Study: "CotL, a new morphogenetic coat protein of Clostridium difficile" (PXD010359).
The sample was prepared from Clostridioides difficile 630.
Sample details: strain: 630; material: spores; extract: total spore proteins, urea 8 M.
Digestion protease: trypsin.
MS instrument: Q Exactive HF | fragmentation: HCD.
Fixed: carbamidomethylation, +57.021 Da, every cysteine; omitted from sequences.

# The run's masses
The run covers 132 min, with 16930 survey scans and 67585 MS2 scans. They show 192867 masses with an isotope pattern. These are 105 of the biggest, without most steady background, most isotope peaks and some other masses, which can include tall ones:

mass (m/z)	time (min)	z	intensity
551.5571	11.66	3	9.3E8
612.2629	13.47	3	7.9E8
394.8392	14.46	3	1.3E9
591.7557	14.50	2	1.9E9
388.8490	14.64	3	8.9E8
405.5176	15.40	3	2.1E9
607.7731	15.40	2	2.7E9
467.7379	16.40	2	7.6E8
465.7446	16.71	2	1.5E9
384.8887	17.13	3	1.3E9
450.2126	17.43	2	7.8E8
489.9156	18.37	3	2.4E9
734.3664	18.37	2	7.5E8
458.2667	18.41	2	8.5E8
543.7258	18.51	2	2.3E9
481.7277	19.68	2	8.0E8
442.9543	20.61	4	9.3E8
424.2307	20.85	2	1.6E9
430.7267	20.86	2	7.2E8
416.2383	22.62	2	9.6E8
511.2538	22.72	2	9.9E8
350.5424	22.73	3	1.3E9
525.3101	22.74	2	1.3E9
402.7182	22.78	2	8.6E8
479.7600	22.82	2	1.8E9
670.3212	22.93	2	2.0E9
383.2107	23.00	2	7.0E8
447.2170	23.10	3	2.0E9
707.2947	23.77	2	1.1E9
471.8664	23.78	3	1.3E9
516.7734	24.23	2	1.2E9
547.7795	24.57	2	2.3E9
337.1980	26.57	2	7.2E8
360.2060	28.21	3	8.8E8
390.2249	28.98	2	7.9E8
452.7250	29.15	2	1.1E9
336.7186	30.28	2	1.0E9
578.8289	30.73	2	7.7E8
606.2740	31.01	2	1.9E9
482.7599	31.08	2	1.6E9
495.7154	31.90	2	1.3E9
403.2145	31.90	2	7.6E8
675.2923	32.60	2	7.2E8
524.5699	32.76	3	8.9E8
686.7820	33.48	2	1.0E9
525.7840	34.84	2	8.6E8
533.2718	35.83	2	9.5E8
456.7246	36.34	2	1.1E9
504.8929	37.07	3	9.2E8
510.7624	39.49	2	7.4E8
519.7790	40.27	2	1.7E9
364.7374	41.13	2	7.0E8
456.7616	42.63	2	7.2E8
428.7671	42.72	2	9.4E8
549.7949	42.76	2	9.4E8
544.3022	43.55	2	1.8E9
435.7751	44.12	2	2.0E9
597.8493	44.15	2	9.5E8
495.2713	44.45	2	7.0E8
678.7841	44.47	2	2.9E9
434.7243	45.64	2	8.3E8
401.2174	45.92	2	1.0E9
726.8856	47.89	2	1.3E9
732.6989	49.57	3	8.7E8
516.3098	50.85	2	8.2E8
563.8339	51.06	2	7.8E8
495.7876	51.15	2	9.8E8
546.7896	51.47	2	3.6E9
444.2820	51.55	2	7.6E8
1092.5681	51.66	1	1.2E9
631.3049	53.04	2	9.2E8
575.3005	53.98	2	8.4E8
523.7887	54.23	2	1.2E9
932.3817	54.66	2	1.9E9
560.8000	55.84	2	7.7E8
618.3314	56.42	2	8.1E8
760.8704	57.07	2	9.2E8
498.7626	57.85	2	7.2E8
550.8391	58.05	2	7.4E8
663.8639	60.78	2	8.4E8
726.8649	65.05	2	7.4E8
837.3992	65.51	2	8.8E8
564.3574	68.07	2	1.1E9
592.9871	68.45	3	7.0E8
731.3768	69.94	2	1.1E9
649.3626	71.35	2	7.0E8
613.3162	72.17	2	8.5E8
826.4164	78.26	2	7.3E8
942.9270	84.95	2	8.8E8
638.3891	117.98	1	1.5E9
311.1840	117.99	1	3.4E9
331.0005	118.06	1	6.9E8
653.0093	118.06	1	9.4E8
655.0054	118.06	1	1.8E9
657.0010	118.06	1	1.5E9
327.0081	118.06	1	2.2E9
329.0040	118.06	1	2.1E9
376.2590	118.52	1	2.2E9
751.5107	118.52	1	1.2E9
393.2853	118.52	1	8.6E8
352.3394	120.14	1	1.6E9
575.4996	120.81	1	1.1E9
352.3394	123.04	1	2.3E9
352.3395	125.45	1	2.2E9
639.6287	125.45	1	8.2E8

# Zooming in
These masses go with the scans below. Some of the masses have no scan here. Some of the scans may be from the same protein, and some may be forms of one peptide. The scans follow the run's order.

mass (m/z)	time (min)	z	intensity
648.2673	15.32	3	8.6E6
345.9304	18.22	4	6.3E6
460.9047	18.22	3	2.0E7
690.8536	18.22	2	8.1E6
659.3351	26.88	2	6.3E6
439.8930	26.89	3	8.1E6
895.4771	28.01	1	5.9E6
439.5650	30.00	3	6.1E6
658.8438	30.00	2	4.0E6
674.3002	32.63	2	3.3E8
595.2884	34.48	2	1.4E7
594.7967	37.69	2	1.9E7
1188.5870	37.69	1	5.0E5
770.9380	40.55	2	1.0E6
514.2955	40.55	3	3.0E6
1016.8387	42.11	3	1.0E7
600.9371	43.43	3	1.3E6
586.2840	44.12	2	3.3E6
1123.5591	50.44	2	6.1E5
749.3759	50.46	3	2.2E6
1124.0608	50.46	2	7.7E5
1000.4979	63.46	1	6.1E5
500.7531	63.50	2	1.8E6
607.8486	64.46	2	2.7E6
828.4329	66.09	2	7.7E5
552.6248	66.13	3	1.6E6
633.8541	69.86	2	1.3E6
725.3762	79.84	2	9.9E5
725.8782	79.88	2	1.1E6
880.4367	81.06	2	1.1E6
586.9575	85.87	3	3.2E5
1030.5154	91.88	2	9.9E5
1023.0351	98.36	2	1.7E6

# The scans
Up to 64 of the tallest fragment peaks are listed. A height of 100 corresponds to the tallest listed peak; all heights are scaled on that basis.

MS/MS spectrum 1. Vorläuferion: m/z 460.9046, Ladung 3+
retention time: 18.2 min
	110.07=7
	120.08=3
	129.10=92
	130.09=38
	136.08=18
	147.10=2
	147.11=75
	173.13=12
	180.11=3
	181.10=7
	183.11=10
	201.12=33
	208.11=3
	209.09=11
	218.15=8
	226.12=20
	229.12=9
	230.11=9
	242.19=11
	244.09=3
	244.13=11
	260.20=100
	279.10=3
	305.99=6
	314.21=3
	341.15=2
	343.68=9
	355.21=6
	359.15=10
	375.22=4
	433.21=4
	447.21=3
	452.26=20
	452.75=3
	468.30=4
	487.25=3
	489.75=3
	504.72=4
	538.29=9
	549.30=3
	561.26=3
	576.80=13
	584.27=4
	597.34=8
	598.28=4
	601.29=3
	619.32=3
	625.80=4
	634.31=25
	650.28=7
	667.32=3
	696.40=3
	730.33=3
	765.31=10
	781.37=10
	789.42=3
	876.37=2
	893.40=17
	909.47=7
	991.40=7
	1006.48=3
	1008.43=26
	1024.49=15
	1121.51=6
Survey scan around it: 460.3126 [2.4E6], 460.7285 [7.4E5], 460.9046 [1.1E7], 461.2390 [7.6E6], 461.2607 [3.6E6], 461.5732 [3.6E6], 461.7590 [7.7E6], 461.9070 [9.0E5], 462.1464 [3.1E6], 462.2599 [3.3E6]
Putative peptide: IDKDKNEYDIK
Confidence in the match: 99%
Peak assignments: 260.20 = y2, 129.10 = y1-H2O, 147.11 = y1, 130.09 = y1-NH3, 201.12 = a2, 634.31 = y10++, 136.08 = imm. Y, 1024.49 = y8, 576.80 = y9++, 242.19 = y2-H2O, 244.13 = DK internal, 781.37 = y6, 359.15 = DKD internal, 538.29 = y4, 229.12 = b2, 909.47 = y7, 1121.51 = b9, 625.80 = y10-NH3++, 375.22 = y3, 667.32 = y5, 244.09 = NE internal, 487.25 = DKDK internal, 1006.48 = b8, 279.10 = YD internal, 561.26 = b9++

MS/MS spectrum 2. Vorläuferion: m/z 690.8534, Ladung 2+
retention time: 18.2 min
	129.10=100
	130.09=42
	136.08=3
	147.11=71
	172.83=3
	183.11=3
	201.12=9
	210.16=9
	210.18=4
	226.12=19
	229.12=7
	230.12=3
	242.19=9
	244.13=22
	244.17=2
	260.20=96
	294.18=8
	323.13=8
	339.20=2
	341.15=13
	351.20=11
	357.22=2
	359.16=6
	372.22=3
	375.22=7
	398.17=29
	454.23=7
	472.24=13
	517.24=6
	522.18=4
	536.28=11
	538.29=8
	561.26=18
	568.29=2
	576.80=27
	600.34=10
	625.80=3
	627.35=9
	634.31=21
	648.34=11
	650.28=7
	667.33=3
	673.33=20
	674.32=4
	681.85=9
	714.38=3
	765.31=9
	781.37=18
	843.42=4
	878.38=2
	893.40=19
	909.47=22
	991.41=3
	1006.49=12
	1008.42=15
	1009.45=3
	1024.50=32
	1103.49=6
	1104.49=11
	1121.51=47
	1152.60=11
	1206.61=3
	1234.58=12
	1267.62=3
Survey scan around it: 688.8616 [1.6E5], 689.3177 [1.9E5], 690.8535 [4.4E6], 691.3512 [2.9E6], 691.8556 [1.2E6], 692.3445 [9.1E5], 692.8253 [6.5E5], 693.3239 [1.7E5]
Same neutral mass as scan 1, at another charge and at about the same time. Recurring here: scan 1's y3, y4, y5, y6, y7, y8, y9++ and y10++.
Putative peptide: IDKDKNEYDIK
Confidence in the match: 99%
Peak assignments: 129.10 = y1-H2O, 260.20 = y2, 147.11 = y1, 1121.51 = b9, 130.09 = y1-NH3, 1024.50 = y8, 576.80 = y9++, 909.47 = y7, 244.13 = DK internal, 634.31 = y10++, 781.37 = y6, 561.26 = b9++, 472.24 = b4, 1006.49 = b8, 1152.60 = y9, 1104.49 = b9-NH3, 600.34 = b5, 242.19 = y2-H2O, 201.12 = a2, 681.85 = p-H2O++, 538.29 = y4, 375.22 = y3, 454.23 = b4-H2O, 229.12 = b2, 1103.49 = b9-H2O, 359.16 = DKD internal, 522.18 = NEYD internal, 843.42 = b7, 667.33 = y5, 136.08 = imm. Y, 1267.62 = y10, 372.22 = KDK internal, 714.38 = b6, 625.80 = y10-NH3++, 568.29 = y9-NH3++, 357.22 = b3, 339.20 = b3-H2O

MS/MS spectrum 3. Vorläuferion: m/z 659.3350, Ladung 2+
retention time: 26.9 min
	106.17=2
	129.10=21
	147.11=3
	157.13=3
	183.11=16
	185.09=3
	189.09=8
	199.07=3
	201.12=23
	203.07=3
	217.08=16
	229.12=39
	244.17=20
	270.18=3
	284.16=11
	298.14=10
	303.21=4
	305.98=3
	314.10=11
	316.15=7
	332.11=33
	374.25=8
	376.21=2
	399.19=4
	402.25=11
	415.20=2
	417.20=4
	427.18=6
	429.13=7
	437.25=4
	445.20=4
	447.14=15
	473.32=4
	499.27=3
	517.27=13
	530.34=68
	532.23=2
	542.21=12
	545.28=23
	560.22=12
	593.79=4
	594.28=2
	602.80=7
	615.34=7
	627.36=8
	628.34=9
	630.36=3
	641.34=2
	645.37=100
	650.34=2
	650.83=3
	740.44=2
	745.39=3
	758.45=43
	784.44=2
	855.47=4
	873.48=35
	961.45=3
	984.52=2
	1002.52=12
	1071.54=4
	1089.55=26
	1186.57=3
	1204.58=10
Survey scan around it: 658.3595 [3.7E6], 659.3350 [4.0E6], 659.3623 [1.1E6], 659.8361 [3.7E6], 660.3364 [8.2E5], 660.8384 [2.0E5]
Putative peptide: LDSEDLN[Deamidated]GVARK
Confidence in the match: 99%
Peak assignments: 645.37 = y6, 530.34 = y5, 758.45 = y7, 229.12 = b2, 873.48 = y8, 332.11 = DSE internal, 1089.55 = y10, 201.12 = a2, 545.28 = y10++, 129.10 = y1-H2O, 217.08 = SE internal, 447.14 = DSED internal, 560.22 = b5, 1002.52 = y9, 542.21 = b5-H2O, 314.10 = DSE-H2O internal, 298.14 = b3-H2O, 1204.58 = y11, 628.34 = y6-NH3, 374.25 = y3, 189.09 = SE-CO internal, 602.80 = y11++, 316.15 = b3, 427.18 = b4-H2O, 437.25 = y8++, 1071.54 = y10-H2O, 303.21 = y2, 445.20 = b4, 417.20 = a4, 855.47 = y8-H2O, 593.79 = y11-H2O++, 473.32 = y4, 203.07 = DS internal, 1186.57 = y11-H2O, 199.07 = SE-H2O internal, 650.83 = p-NH3++, 147.11 = y1, 532.23 = a5, 594.28 = y11-NH3++, 984.52 = y9-H2O, 650.34 = p-H2O++

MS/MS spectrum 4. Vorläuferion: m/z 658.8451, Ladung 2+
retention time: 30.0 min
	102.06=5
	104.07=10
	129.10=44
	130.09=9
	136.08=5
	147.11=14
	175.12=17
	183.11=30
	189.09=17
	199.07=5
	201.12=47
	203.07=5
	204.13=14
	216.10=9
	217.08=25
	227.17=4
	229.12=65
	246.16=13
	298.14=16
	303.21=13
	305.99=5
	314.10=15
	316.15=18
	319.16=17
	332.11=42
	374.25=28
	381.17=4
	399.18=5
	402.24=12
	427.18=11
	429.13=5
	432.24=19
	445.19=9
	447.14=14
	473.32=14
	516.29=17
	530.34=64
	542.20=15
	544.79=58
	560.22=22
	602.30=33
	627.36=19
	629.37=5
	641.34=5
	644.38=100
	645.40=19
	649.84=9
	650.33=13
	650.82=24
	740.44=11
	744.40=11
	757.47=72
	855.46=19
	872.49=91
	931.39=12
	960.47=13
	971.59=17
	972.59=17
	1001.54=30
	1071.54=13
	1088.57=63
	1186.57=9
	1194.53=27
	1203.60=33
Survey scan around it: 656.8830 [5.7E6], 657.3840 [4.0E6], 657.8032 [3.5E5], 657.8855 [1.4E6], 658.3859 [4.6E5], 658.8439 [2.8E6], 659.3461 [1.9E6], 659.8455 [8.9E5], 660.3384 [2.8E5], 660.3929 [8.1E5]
Against scan 3, this peptide measures about 0.98 Da lighter. The peaks in common include that scan's b3, b4, b5, y1, y2, y3, y4 and y5. Shifted by that mass: scan 3's y6 to 644.38, y7 to 757.47, y8 to 872.49, y9 to 1001.54, y10 to 1088.57.
Putative peptide: LDSEDLNGVARK
Confidence in the match: 99%
Peak assignments: 644.38 = y6, 872.49 = y8, 757.47 = y7, 229.12 = b2, 530.34 = y5, 1088.57 = y10, 544.79 = y10++, 201.12 = a2, 129.10 = y1-H2O, 332.11 = DSE internal, 1203.60 = y11, 602.30 = y11++, 1001.54 = y9, 374.25 = y3, 217.08 = SE internal, 560.22 = b5, 627.36 = y6-NH3, 855.46 = y8-NH3, 316.15 = b3, 189.09 = SE-CO internal, 298.14 = b3-H2O, 314.10 = DSE-H2O internal, 542.20 = b5-H2O, 447.14 = DSED internal, 147.11 = y1, 473.32 = y4, 303.21 = y2, 1071.54 = y10-NH3, 650.33 = p-NH3++, 740.44 = y7-NH3, 427.18 = b4-H2O, 1186.57 = y11-NH3, 649.84 = p-H2O++, 445.19 = b4, 130.09 = y1-NH3, 203.07 = DS internal, 199.07 = SE-H2O internal, 102.06 = imm. E

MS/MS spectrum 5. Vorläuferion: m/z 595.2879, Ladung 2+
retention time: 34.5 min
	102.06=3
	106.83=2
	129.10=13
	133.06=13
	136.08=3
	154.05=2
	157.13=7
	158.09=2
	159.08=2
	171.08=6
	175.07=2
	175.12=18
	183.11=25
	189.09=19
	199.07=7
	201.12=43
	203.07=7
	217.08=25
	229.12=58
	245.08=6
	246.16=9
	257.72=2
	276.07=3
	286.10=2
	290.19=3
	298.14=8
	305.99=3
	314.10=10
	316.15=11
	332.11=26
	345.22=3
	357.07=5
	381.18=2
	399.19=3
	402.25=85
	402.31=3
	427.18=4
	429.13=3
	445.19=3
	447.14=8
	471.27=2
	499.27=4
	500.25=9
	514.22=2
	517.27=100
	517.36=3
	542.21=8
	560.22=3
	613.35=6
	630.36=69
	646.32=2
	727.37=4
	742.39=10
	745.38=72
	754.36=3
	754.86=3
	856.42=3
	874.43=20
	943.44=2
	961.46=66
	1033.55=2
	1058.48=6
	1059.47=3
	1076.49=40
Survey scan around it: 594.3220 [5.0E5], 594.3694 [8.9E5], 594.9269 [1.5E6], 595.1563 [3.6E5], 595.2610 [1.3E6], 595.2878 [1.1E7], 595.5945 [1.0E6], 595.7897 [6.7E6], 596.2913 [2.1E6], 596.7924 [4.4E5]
Relative to scan 3, the neutral mass is about 128.09 Da lighter. The peaks in common include scan 3's b2, b3, b4 and b5. Shifted by that mass: scan 3's y2 to 175.12 (y1 here), y3 to 246.16 (y2 here), y4 to 345.22 (y3 here), y5 to 402.25 (y4 here), y6 to 517.27 (y5 here).
Putative peptide: LDSEDLN[Deamidated]GVAR
Confidence in the match: 99%
Peak assignments: 517.27 = y5, 402.25 = y4, 745.38 = y7, 630.36 = y6, 961.46 = y9, 229.12 = b2, 201.12 = a2, 1076.49 = y10, 332.11 = DSE internal, 217.08 = SE internal, 874.43 = y8, 189.09 = SE-CO internal, 175.12 = y1, 316.15 = b3, 314.10 = DSE-H2O internal, 246.16 = y2, 500.25 = y5-NH3, 447.14 = DSED internal, 298.14 = b3-H2O, 542.21 = b5-H2O, 199.07 = SE-H2O internal, 203.07 = DS internal, 1058.48 = y10-H2O, 245.08 = ED internal, 427.18 = b4-H2O, 727.37 = y7-H2O, 345.22 = y3, 856.42 = y8-H2O, 560.22 = b5, 445.19 = b4, 102.06 = imm. E, 1059.47 = y10-NH3, 175.07 = DS-CO internal, 943.44 = y9-H2O, 158.09 = y1-NH3

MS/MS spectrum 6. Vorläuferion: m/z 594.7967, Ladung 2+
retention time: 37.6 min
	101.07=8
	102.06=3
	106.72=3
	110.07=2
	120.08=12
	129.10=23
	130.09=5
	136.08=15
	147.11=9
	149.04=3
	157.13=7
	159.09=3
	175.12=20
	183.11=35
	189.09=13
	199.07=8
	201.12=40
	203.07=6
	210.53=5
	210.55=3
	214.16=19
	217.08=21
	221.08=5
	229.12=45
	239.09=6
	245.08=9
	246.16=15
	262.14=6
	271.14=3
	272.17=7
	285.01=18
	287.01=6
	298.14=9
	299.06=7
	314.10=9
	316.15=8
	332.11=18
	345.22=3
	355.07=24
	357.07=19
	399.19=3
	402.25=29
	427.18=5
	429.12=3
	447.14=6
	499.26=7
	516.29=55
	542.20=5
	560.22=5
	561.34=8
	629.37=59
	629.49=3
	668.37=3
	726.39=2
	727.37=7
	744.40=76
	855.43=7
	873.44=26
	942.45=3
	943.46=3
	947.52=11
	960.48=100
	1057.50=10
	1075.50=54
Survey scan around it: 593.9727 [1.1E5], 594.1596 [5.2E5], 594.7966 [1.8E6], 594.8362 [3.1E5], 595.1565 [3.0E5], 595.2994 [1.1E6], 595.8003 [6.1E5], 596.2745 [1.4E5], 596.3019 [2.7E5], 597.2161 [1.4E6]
Relative to scan 5, the neutral mass is about 0.98 Da lighter. Recurring here: scan 5's b2, b3, b5, y1, y2, y3 and y4. Shifted by that mass: scan 5's y5 to 516.29, y6 to 629.37, y7 to 744.40, y8 to 873.44, y9 to 960.48.
Putative peptide: LDSEDLNGVAR
Confidence in the match: 99%
Peak assignments: 960.48 = y9, 744.40 = y7, 629.37 = y6, 516.29 = y5, 1075.50 = y10, 229.12 = b2, 201.12 = a2, 402.25 = y4, 873.44 = y8, 217.08 = SE internal, 175.12 = y1, 332.11 = DSE internal, 246.16 = y2, 189.09 = SE-CO internal, 1057.50 = y10-H2O, 245.08 = ED internal, 314.10 = DSE-H2O internal, 298.14 = b3-H2O, 316.15 = b3, 199.07 = SE-H2O internal, 727.37 = y7-NH3, 499.26 = y5-NH3, 855.43 = y8-H2O, 447.14 = DSED internal, 203.07 = DS internal, 560.22 = b5, 427.18 = b4-H2O, 542.20 = b5-H2O, 345.22 = y3, 102.06 = imm. E, 943.46 = y9-NH3, 726.39 = y7-H2O

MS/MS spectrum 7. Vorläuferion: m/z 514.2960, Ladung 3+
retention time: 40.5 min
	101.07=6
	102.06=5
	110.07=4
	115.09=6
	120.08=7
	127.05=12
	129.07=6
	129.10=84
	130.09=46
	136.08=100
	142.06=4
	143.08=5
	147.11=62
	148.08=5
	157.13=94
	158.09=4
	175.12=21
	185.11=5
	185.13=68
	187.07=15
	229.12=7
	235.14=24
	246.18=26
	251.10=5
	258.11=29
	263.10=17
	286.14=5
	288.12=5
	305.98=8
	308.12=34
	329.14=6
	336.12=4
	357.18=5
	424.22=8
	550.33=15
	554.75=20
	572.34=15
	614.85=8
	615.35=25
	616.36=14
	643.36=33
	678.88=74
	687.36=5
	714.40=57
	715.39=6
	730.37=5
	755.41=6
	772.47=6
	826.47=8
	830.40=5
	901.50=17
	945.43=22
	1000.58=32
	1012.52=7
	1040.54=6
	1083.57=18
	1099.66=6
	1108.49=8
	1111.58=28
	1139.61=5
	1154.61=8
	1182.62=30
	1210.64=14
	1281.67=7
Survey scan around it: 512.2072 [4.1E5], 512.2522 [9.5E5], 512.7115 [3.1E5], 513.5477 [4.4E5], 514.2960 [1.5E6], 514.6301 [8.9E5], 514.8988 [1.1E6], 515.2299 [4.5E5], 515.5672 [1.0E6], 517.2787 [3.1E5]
Putative peptide: IAAGEVVERPSSVVK
Confidence in the match: 99%
Peak assignments: 157.13 = a2, 129.10 = y1-H2O, 678.88 = y13++, 185.13 = b2, 147.11 = y1, 714.40 = y14++, 130.09 = y1-NH3, 643.36 = y12++, 1000.58 = y9, 258.11 = AGE internal, 246.18 = y2, 901.50 = y8, 550.33 = y10++, 187.07 = GE internal, 616.36 = y6, 614.85 = y11++, 424.22 = b5-H2O, 229.12 = EV internal, 129.07 = AG internal, 1099.66 = y10, 115.09 = AA-CO internal, 329.14 = AAGE internal, 772.47 = y7, 101.07 = AG-CO internal, 357.18 = AGEV internal, 143.08 = AA internal, 102.06 = imm. E, 286.14 = GEV internal

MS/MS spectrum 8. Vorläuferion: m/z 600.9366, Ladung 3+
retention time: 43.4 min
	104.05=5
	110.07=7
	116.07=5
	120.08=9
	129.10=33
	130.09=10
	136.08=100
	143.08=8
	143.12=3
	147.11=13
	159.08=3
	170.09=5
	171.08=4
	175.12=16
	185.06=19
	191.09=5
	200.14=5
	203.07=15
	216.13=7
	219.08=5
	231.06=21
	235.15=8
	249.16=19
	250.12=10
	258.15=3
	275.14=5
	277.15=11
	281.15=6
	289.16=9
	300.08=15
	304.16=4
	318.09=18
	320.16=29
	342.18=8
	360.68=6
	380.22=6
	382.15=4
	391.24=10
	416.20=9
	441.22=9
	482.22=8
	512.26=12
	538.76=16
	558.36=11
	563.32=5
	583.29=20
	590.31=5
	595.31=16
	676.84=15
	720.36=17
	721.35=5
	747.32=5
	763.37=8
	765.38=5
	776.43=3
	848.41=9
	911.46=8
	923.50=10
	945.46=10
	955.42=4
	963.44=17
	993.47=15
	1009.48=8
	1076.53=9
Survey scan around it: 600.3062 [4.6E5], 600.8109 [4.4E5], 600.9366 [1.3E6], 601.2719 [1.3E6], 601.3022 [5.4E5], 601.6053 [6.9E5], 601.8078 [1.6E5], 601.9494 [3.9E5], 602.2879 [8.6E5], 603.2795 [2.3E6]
Putative peptide: DDSMYLLDQHAAHER
Confidence in the match: 99%
Peak assignments: 136.08 = imm. Y, 231.06 = b2, 583.29 = y5, 249.16 = YL-CO internal, 318.09 = b3, 720.36 = y6, 963.44 = y8, 175.12 = y1, 595.31 = y10++, 538.76 = y9++, 300.08 = b3-H2O, 676.84 = y11++, 203.07 = a2, 512.26 = y4, 277.15 = YL internal, 416.20 = y7-NH3++, 1076.53 = y9, 848.41 = y7, 441.22 = y3, 482.22 = y8++, 143.08 = AA internal, 110.07 = imm. H, 360.68 = y6++, 104.05 = imm. M, 219.08 = SM internal, 191.09 = SM-CO internal, 304.16 = y2, 382.15 = SMY internal

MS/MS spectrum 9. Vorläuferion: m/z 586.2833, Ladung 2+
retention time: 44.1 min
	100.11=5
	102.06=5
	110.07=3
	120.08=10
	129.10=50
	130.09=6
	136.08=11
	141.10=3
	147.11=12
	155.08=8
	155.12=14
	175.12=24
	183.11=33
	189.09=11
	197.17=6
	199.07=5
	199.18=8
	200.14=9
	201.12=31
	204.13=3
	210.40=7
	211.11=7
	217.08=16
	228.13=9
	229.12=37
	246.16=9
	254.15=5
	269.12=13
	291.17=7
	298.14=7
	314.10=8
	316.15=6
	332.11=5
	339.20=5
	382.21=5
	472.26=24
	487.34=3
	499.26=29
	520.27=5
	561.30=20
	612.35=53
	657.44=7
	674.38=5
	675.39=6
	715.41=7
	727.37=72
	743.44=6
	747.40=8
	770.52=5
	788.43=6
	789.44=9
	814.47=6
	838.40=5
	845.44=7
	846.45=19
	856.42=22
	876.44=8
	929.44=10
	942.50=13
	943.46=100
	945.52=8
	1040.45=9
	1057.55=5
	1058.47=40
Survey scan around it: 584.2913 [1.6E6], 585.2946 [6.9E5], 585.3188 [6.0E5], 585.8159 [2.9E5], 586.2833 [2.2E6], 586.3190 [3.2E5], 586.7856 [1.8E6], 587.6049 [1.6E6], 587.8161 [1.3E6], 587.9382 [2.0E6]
Against scan 6, the neutral mass is about 17.03 Da lighter. Recurring here: scan 6's b2, b3, y1 and y2. Shifted by that mass: scan 6's y5 to 499.26, y6 to 612.35, y7 to 727.37, y8 to 856.42, y10 to 1058.47.
Putative peptide: LDSEDLN[Ammonia-loss]GVAR
Confidence in the match: 70%
Peak assignments: 727.37 = y7, 612.35 = y6, 1058.47 = y10, 229.12 = b2, 201.12 = a2, 499.26 = y5, 175.12 = y1, 856.42 = y8, 217.08 = SE internal, 189.09 = SE-CO internal, 228.13 = GVA internal, 246.16 = y2, 314.10 = DSE-H2O internal, 298.14 = b3-H2O, 211.11 = b2-H2O, 316.15 = b3, 199.07 = SE-H2O internal, 102.06 = imm. E, 838.40 = y8-H2O, 332.11 = DSE internal

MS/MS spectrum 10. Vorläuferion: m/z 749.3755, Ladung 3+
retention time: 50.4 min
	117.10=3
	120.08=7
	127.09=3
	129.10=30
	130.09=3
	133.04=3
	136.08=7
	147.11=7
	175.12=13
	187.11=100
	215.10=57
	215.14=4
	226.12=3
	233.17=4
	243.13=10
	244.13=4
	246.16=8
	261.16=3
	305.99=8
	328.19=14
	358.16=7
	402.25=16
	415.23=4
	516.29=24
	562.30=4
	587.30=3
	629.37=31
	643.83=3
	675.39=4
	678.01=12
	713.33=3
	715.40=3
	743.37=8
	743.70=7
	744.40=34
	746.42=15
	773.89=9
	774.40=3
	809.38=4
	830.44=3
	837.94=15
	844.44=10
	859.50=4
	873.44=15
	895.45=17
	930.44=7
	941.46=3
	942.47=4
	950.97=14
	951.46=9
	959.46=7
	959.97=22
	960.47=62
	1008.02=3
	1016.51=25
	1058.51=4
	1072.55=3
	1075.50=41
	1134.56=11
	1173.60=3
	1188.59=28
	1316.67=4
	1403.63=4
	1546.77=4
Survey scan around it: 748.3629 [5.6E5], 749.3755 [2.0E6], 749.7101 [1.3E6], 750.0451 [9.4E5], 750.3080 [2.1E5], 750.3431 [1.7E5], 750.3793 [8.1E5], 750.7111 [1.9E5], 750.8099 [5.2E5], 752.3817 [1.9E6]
Compared with scan 6, the neutral mass is about 1057.53 Da heavier. The peaks in common include that scan's y2, y4, y5, y6, y7, y8, y9 and y10.
Putative peptide: DVLEDKTEKLDSEDLNGVAR
Confidence in the match: 99%
Peak assignments: 187.11 = a2, 960.47 = y9, 215.10 = b2, 1075.50 = y10, 744.40 = y7, 629.37 = y6, 1188.59 = y11, 1016.51 = y18++, 516.29 = y5, 959.97 = y17++, 895.45 = y16++, 402.25 = y4, 873.44 = y8, 837.94 = y15++, 950.97 = y17-H2O++, 328.19 = b3, 175.12 = y1, 678.01 = y18+++, 243.13 = LE internal, 773.89 = y14++, 951.46 = b17++, 246.16 = y2, 743.37 = p-H2O+++, 358.16 = LED internal, 930.44 = b8, 743.70 = p-NH3+++, 215.14 = LE-CO internal, 1316.67 = y12, 942.47 = y9-H2O, 244.13 = DK internal, 1546.77 = y14, 809.38 = b14++, 643.83 = b11++

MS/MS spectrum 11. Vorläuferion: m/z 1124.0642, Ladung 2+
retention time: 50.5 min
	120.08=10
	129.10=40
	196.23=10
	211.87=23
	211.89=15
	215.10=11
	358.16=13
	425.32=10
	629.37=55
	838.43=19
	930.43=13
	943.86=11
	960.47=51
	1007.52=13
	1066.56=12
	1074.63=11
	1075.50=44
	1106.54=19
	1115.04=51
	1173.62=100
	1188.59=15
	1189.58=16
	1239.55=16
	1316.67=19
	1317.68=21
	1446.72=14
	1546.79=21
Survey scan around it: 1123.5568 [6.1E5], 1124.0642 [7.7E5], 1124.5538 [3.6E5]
Putative peptide: DVLEDKTEKLDSEDLNGVAR picked at isotope +1
Confidence in the match: 90%
Peak assignments: 629.37 = y6, 960.47 = y9, 1115.04 = p-NH3++, 1075.50 = y10, 1317.68 = y12 M+1, 1546.79 = y14, 1316.67 = y12, 1189.58 = y11 M+1, 1188.59 = y11, 1007.52 = y18-H2O++, 358.16 = LED internal, 930.43 = b8, 215.10 = b2

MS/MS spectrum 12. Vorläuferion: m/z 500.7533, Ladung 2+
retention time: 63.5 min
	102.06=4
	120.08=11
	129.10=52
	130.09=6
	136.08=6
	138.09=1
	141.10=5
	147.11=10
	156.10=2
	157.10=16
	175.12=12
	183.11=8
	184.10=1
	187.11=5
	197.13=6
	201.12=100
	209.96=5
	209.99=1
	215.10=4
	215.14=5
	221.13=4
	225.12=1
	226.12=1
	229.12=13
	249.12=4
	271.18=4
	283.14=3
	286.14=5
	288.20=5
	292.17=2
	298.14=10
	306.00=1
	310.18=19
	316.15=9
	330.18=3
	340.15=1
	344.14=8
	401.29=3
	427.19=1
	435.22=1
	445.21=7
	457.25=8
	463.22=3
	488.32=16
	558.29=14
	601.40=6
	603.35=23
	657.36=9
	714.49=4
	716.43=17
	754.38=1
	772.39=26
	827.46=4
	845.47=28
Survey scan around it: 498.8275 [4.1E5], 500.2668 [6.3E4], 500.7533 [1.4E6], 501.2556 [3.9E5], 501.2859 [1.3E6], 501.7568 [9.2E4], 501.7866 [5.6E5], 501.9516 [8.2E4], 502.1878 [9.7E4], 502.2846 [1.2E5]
Putative peptide: DLDVTFYK
Confidence in the match: 99%
Peak assignments: 201.12 = a2, 129.10 = y1-H2O, 772.39 = y6, 310.18 = y2, 558.29 = y4, 229.12 = b2, 120.08 = imm. F, 147.11 = y1, 657.36 = y5, 316.15 = a3, 344.14 = b3, 457.25 = y3, 136.08 = imm. Y, 130.09 = y1-NH3, 187.11 = DV-CO internal, 215.10 = DV internal, 221.13 = TF-CO internal, 249.12 = TF internal, 463.22 = DVTF internal, 292.17 = y2-H2O, 754.38 = y6-H2O

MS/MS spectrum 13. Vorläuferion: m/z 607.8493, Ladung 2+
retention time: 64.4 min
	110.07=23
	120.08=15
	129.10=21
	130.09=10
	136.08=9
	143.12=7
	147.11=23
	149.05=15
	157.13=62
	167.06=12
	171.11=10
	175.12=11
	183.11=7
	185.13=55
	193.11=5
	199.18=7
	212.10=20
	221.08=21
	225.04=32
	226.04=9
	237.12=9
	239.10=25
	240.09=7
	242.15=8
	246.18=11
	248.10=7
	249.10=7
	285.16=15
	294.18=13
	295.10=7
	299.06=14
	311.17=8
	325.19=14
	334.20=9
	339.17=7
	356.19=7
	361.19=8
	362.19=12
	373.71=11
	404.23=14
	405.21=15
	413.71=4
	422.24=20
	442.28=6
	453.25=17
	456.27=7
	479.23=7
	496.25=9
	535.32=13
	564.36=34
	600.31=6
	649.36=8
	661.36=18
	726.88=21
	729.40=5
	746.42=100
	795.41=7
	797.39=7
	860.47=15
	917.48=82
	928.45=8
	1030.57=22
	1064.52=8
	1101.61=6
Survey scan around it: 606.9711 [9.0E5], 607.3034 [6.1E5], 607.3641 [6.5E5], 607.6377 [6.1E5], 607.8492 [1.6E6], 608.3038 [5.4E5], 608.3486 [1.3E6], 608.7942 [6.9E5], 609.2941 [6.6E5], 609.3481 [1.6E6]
Putative peptide: LAIGNPNIQFK
Confidence in the match: 99%
Peak assignments: 746.42 = y6, 917.48 = y8, 157.13 = a2, 185.13 = b2, 147.11 = y1, 1030.57 = y9, 129.10 = y1-H2O, 422.24 = y3, 212.10 = NP internal, 453.25 = PNIQ internal, 405.21 = y3-NH3, 285.16 = IGN internal, 120.08 = imm. F, 860.47 = y7, 404.23 = y3-H2O, 325.19 = y5++, 535.32 = y4, 294.18 = y2, 373.71 = y6++, 171.11 = IG internal, 130.09 = y1-NH3, 242.15 = IQ internal, 649.36 = y5, 143.12 = IG-CO internal, 356.19 = NIQ internal, 1101.61 = y10, 600.31 = PNIQF internal, 729.40 = y6-NH3

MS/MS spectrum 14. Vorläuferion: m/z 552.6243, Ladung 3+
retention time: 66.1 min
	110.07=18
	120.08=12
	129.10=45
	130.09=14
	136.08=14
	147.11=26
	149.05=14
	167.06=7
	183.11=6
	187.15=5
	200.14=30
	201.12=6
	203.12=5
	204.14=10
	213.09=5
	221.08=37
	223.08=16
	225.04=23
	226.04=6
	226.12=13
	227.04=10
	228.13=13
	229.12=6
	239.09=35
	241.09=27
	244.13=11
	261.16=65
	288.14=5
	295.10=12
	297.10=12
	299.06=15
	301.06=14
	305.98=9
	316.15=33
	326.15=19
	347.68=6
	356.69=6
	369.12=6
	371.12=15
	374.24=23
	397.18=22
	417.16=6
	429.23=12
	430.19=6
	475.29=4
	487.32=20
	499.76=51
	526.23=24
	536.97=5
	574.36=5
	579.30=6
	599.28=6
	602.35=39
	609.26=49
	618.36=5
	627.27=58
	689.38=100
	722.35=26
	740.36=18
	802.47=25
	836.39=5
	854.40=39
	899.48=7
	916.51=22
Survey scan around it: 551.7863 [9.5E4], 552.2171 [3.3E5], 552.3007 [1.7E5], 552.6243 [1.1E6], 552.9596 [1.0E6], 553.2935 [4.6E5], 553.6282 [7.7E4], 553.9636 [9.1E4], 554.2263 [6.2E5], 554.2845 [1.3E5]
Putative peptide: STHAETINISDLINK
Confidence in the match: 99%
Peak assignments: 689.38 = y6, 261.16 = y2, 627.27 = b6, 609.26 = b6-H2O, 129.10 = y1-H2O, 602.35 = y5, 854.40 = b8, 316.15 = ISD internal, 200.14 = IN-CO internal, 722.35 = b7-H2O, 147.11 = y1, 802.47 = y7, 526.23 = b5, 374.24 = y3, 916.51 = y8, 397.18 = b4, 487.32 = y4, 326.15 = b3, 740.36 = b7, 110.07 = imm. H, 130.09 = y1-NH3, 228.13 = IN internal, 429.23 = ISDL internal, 244.13 = y2-NH3, 899.48 = y8-NH3, 599.28 = a6, 229.12 = DL internal, 201.12 = IS internal, 430.19 = NISD internal, 183.11 = IS-H2O internal, 836.39 = b8-H2O

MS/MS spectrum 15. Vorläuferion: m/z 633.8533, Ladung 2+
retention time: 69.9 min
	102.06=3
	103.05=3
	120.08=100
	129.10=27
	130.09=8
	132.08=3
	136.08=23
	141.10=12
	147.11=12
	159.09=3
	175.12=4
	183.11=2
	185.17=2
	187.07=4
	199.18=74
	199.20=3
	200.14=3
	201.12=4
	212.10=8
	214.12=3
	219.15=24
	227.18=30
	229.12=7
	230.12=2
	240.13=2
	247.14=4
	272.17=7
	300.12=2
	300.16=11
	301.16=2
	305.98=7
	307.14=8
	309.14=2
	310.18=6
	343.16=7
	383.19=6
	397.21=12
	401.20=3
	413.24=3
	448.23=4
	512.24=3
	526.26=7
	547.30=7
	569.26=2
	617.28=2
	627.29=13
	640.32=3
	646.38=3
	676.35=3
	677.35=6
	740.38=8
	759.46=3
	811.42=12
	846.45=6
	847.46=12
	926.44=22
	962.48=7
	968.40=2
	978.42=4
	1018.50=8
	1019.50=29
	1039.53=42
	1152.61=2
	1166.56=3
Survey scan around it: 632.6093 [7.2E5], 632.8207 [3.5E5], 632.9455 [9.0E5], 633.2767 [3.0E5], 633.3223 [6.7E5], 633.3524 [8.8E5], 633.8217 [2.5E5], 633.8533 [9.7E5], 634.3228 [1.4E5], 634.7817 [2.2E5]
Putative peptide: IIIDAITESYK picked at isotope +1
Confidence in the match: 99%
Peak assignments: 199.18 = a2, 1039.53 = y9, 227.18 = b2, 129.10 = y1-H2O, 136.08 = imm. Y, 926.44 = y8, 627.29 = y5, 397.21 = y3, 811.42 = y7, 147.11 = y1, 740.38 = y6, 130.09 = y1-NH3, 526.26 = y4, 229.12 = ID internal, 310.18 = y2, 187.07 = DA internal, 201.12 = ID-CO internal, 102.06 = imm. E, 401.20 = DAIT internal, 413.24 = IIDA internal, 1152.61 = y10

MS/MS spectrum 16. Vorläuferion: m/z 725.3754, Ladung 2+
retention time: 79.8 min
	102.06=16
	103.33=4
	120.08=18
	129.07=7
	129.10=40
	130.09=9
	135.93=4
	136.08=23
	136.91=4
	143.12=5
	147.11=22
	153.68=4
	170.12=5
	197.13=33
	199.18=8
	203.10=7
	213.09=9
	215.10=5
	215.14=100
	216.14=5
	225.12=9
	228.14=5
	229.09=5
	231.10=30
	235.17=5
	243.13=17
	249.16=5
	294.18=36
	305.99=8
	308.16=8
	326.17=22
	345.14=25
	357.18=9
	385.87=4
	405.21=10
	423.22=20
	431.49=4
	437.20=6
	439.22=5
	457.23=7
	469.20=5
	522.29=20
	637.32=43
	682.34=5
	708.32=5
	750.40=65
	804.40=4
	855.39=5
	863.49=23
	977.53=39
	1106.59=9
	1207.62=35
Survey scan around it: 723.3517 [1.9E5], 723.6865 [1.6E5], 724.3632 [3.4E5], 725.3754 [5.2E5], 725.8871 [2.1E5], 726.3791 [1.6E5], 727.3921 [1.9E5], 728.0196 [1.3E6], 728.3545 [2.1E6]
Putative peptide: EITENIIDVEFK
Confidence in the match: 99%
Peak assignments: 215.14 = a2, 750.40 = y6, 637.32 = y5, 129.10 = y1-H2O, 977.53 = y8, 294.18 = y2, 1207.62 = y10, 231.10 = TE internal, 345.14 = TEN internal, 863.49 = y7, 326.17 = b3-H2O, 147.11 = y1, 522.29 = y4, 423.22 = y3, 120.08 = imm. F, 243.13 = b2, 102.06 = a1, 405.21 = y3-H2O, 130.09 = y1-NH3, 213.09 = TE-H2O internal, 225.12 = b2-H2O, 357.18 = ENI internal, 457.23 = IDVE internal, 203.10 = TE-CO internal, 682.34 = b6-H2O, 215.10 = DV internal, 228.14 = NI internal

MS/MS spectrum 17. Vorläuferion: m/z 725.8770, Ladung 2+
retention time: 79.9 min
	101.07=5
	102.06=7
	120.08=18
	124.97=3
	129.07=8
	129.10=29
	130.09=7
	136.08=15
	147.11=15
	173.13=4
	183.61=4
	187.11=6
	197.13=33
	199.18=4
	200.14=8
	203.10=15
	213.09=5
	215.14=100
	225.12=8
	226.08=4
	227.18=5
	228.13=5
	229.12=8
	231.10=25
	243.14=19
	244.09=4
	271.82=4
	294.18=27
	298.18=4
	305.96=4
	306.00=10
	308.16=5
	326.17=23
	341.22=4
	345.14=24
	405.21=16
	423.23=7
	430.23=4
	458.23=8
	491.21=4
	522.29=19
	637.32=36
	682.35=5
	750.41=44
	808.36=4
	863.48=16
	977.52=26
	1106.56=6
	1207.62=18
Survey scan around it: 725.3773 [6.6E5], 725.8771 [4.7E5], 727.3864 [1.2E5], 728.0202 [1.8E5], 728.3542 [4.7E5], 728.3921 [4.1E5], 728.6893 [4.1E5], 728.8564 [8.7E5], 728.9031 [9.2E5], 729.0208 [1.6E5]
Putative peptide: EITENIIDVEFK picked at isotope +1
Confidence in the match: 99%
Peak assignments: 215.14 = a2, 750.41 = y6, 637.32 = y5, 129.10 = y1-H2O, 294.18 = y2, 977.52 = y8, 231.10 = TE internal, 345.14 = TEN internal, 326.17 = b3-H2O, 243.14 = b2, 522.29 = y4, 1207.62 = y10, 120.08 = imm. F, 863.48 = y7, 405.21 = y3-H2O, 147.11 = y1, 203.10 = TE-CO internal, 225.12 = b2-H2O, 200.14 = NI-CO internal, 458.23 = ITEN internal, 229.12 = ID internal, 423.23 = y3, 130.09 = y1-NH3, 102.06 = a1, 213.09 = TE-H2O internal, 227.18 = II internal, 682.35 = b6-H2O, 228.13 = NI internal, 226.08 = EN-H2O internal, 244.09 = EN internal, 199.18 = II-CO internal, 341.22 = NII internal

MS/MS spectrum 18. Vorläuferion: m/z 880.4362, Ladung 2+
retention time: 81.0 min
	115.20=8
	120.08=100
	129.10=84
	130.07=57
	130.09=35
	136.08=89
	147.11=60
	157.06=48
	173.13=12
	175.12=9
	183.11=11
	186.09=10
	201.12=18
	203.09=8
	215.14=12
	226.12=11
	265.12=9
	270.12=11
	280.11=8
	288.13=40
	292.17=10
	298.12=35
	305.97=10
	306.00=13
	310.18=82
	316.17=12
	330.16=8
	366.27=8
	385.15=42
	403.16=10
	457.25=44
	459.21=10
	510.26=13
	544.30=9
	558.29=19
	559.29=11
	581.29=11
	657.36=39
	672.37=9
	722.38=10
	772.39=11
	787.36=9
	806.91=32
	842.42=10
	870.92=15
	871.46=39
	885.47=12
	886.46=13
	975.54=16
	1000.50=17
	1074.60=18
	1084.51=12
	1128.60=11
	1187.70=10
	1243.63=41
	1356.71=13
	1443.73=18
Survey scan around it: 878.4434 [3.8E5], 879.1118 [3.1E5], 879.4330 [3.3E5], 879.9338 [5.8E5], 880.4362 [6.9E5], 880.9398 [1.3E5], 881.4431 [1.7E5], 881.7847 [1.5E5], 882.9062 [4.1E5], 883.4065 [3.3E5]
Putative peptide: EWSLDKDLDVTFYK picked at isotope +1
Confidence in the match: 99%
Peak assignments: 120.08 = imm. F, 136.08 = imm. Y, 129.10 = y1-H2O, 310.18 = y2, 147.11 = y1, 457.25 = y3, 385.15 = b3-H2O, 1243.63 = y10, 288.13 = a2, 657.36 = y5, 130.09 = y1-NH3, 298.12 = b2-H2O, 806.91 = y13-NH3++, 558.29 = y4, 1443.73 = y12, 201.12 = SL internal, 1000.50 = y8, 870.92 = p-H2O++, 1356.71 = y11, 885.47 = y7, 173.13 = SL-CO internal, 1084.51 = b9-H2O, 772.39 = y6, 1128.60 = y9, 183.11 = SL-H2O internal, 403.16 = b3, 292.17 = y2-H2O, 722.38 = y12++

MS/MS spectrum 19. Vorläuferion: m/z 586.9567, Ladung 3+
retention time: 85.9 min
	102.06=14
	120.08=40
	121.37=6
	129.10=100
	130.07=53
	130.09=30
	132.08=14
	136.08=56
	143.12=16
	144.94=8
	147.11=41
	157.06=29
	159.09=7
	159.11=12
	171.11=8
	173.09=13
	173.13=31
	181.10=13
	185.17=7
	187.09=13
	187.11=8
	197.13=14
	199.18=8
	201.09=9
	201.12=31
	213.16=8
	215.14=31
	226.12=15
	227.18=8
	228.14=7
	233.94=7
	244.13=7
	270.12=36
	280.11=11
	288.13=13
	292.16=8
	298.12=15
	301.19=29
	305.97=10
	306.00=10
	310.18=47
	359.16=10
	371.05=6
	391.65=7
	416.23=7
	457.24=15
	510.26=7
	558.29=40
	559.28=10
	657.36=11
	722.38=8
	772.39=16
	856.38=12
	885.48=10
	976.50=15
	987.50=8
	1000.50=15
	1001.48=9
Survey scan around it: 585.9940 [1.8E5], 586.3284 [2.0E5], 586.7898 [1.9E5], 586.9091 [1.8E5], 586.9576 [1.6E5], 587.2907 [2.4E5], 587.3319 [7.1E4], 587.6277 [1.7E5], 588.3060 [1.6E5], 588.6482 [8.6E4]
Against scan 12, the neutral mass is about 758.36 Da heavier. The peaks in common include that scan's y1, y2, y3, y4, y5 and y6.
Putative peptide: EWSLDKDLDVTFYK
Confidence in the match: 99%
Peak assignments: 129.10 = y1-H2O, 136.08 = imm. Y, 310.18 = y2, 147.11 = y1, 120.08 = imm. F, 558.29 = y4, 130.09 = y1-NH3, 772.39 = y6, 457.24 = y3, 298.12 = b2-H2O, 1000.50 = y8, 102.06 = a1, 288.13 = a2, 856.38 = b7-H2O, 657.36 = y5, 359.16 = DKD internal, 885.48 = y7, 292.16 = y2-H2O, 722.38 = y12++, 159.09 = imm. W

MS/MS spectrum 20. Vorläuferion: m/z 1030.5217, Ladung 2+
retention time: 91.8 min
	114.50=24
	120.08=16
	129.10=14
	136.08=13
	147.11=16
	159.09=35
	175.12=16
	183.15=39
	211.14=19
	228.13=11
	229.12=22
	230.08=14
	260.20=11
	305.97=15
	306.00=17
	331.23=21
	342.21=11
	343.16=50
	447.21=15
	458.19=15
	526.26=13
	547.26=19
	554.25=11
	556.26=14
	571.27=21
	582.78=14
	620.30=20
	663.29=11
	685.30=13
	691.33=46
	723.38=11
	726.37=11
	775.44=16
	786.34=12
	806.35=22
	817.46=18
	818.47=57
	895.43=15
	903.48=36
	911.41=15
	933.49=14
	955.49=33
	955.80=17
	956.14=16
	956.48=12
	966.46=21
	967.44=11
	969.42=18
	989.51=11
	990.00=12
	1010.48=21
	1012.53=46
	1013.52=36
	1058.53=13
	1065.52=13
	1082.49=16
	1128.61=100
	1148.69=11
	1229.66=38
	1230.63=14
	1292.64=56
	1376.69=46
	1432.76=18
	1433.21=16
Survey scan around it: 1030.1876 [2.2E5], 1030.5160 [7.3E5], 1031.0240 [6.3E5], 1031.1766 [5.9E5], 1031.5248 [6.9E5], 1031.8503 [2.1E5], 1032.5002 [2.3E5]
Putative peptide: LDLNDIM[Oxidation]TPQQAMEIALK
Confidence in the match: 99%
Peak assignments: 1128.61 = y10, 343.16 = DLN internal, 1376.69 = y12, 1229.66 = y11, 229.12 = b2, 331.23 = y3, 571.27 = b5, 775.44 = y7, 147.11 = y1, 458.19 = DLND internal, 129.10 = y1-H2O, 685.30 = PQQAME internal, 554.25 = b5-NH3, 342.21 = b3, 260.20 = y2

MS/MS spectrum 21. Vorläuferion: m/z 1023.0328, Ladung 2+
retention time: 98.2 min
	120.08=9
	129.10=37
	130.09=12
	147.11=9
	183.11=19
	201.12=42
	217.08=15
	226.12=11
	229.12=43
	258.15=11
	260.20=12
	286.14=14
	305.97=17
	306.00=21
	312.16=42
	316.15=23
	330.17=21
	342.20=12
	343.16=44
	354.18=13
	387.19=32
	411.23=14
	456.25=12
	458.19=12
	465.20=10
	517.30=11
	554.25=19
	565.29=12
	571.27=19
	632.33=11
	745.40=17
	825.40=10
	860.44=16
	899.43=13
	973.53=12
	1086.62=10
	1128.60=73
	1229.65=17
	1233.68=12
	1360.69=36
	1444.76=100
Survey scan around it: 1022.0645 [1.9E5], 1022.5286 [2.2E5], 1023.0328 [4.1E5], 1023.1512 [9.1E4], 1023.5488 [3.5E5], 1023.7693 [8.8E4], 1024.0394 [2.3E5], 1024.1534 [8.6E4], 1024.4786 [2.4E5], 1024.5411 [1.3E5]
Putative peptide: LDLNDIMTPQQAMEIALK picked at isotope +1
Confidence in the match: 99%
Peak assignments: 1128.60 = y10, 343.16 = DLN internal, 229.12 = b2, 201.12 = a2, 129.10 = y1-H2O, 1360.69 = y12, 554.25 = b5-NH3, 571.27 = b5, 1229.65 = y11, 354.18 = PQQ internal, 899.43 = b8-NH3, 260.20 = y2, 130.09 = y1-NH3, 342.20 = b3, 458.19 = DLND internal, 456.25 = b4, 147.11 = y1

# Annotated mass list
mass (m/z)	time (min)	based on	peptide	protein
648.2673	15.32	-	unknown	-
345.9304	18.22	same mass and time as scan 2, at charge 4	IDKDKNEYDIK	Peptidase propeptide and ypeb domain protein (Q186H8)
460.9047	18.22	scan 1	IDKDKNEYDIK	Peptidase propeptide and ypeb domain protein (Q186H8)
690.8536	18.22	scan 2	IDKDKNEYDIK	Peptidase propeptide and ypeb domain protein (Q186H8)
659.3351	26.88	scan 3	LDSEDLN[Deamidated]GVARK	Peptidase propeptide and ypeb domain protein (Q186H8)
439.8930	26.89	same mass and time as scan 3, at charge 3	LDSEDLN[Deamidated]GVARK	Peptidase propeptide and ypeb domain protein (Q186H8)
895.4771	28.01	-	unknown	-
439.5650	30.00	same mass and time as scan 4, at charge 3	LDSEDLNGVARK	Peptidase propeptide and ypeb domain protein (Q186H8)
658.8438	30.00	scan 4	LDSEDLNGVARK	Peptidase propeptide and ypeb domain protein (Q186H8)
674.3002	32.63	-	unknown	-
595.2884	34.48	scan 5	LDSEDLN[Deamidated]GVAR	Peptidase propeptide and ypeb domain protein (Q186H8)
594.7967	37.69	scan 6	LDSEDLNGVAR	Peptidase propeptide and ypeb domain protein (Q186H8)
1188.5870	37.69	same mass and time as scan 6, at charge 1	LDSEDLNGVAR	Peptidase propeptide and ypeb domain protein (Q186H8)
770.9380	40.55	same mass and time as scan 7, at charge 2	IAAGEVVERPSSVVK	mutL
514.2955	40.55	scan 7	IAAGEVVERPSSVVK	mutL
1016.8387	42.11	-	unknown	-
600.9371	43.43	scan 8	DDSMYLLDQHAAHER	mutL
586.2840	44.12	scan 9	LDSEDLN[Ammonia-loss]GVAR (uncertain)	Peptidase propeptide and ypeb domain protein (Q186H8), if the peptide is right
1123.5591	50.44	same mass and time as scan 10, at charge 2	DVLEDKTEKLDSEDLNGVAR	Peptidase propeptide and ypeb domain protein (Q186H8)
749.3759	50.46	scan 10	DVLEDKTEKLDSEDLNGVAR	Peptidase propeptide and ypeb domain protein (Q186H8)
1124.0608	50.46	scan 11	DVLEDKTEKLDSEDLNGVAR picked at isotope +1	Peptidase propeptide and ypeb domain protein (Q186H8)
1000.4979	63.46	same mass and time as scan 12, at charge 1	DLDVTFYK	Peptidase propeptide and ypeb domain protein (Q186H8)
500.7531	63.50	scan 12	DLDVTFYK	Peptidase propeptide and ypeb domain protein (Q186H8)
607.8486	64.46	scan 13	LAIGNPNIQFK	mutL
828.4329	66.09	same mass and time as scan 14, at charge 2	STHAETINISDLINK	mutL
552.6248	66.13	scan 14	STHAETINISDLINK	mutL
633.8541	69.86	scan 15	IIIDAITESYK picked at isotope +1	mutL
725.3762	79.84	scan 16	EITENIIDVEFK	mutL
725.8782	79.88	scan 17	EITENIIDVEFK picked at isotope +1	mutL
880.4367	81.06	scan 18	EWSLDKDLDVTFYK picked at isotope +1	Peptidase propeptide and ypeb domain protein (Q186H8)
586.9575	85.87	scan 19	EWSLDKDLDVTFYK	Peptidase propeptide and ypeb domain protein (Q186H8)
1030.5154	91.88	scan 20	LDLNDIM[Oxidation]TPQQAMEIALK	Peptidase propeptide and ypeb domain protein (Q186H8)
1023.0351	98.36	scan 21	LDLNDIMTPQQAMEIALK picked at isotope +1	Peptidase propeptide and ypeb domain protein (Q186H8)

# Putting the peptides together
- Scans 1, 2, 3, 4, 5, 6, 10, 11, 12, 18, 19, 20 and 21: 7 peptides of Peptidase propeptide and ypeb domain protein (CD630_16220, Q186H8). These scans cover residues 116-136, 139-156, 164-177 and 180-190 of its 205 residues. Scan 9 may belong here too.
- Scans 7, 8, 13, 14, 15, 16 and 17: 6 peptides of DNA mismatch repair protein MutL (mutL, Q187T7). These scans cover residues 16-30, 164-189, 217-228, 264-274 and 485-499 of its 655 residues.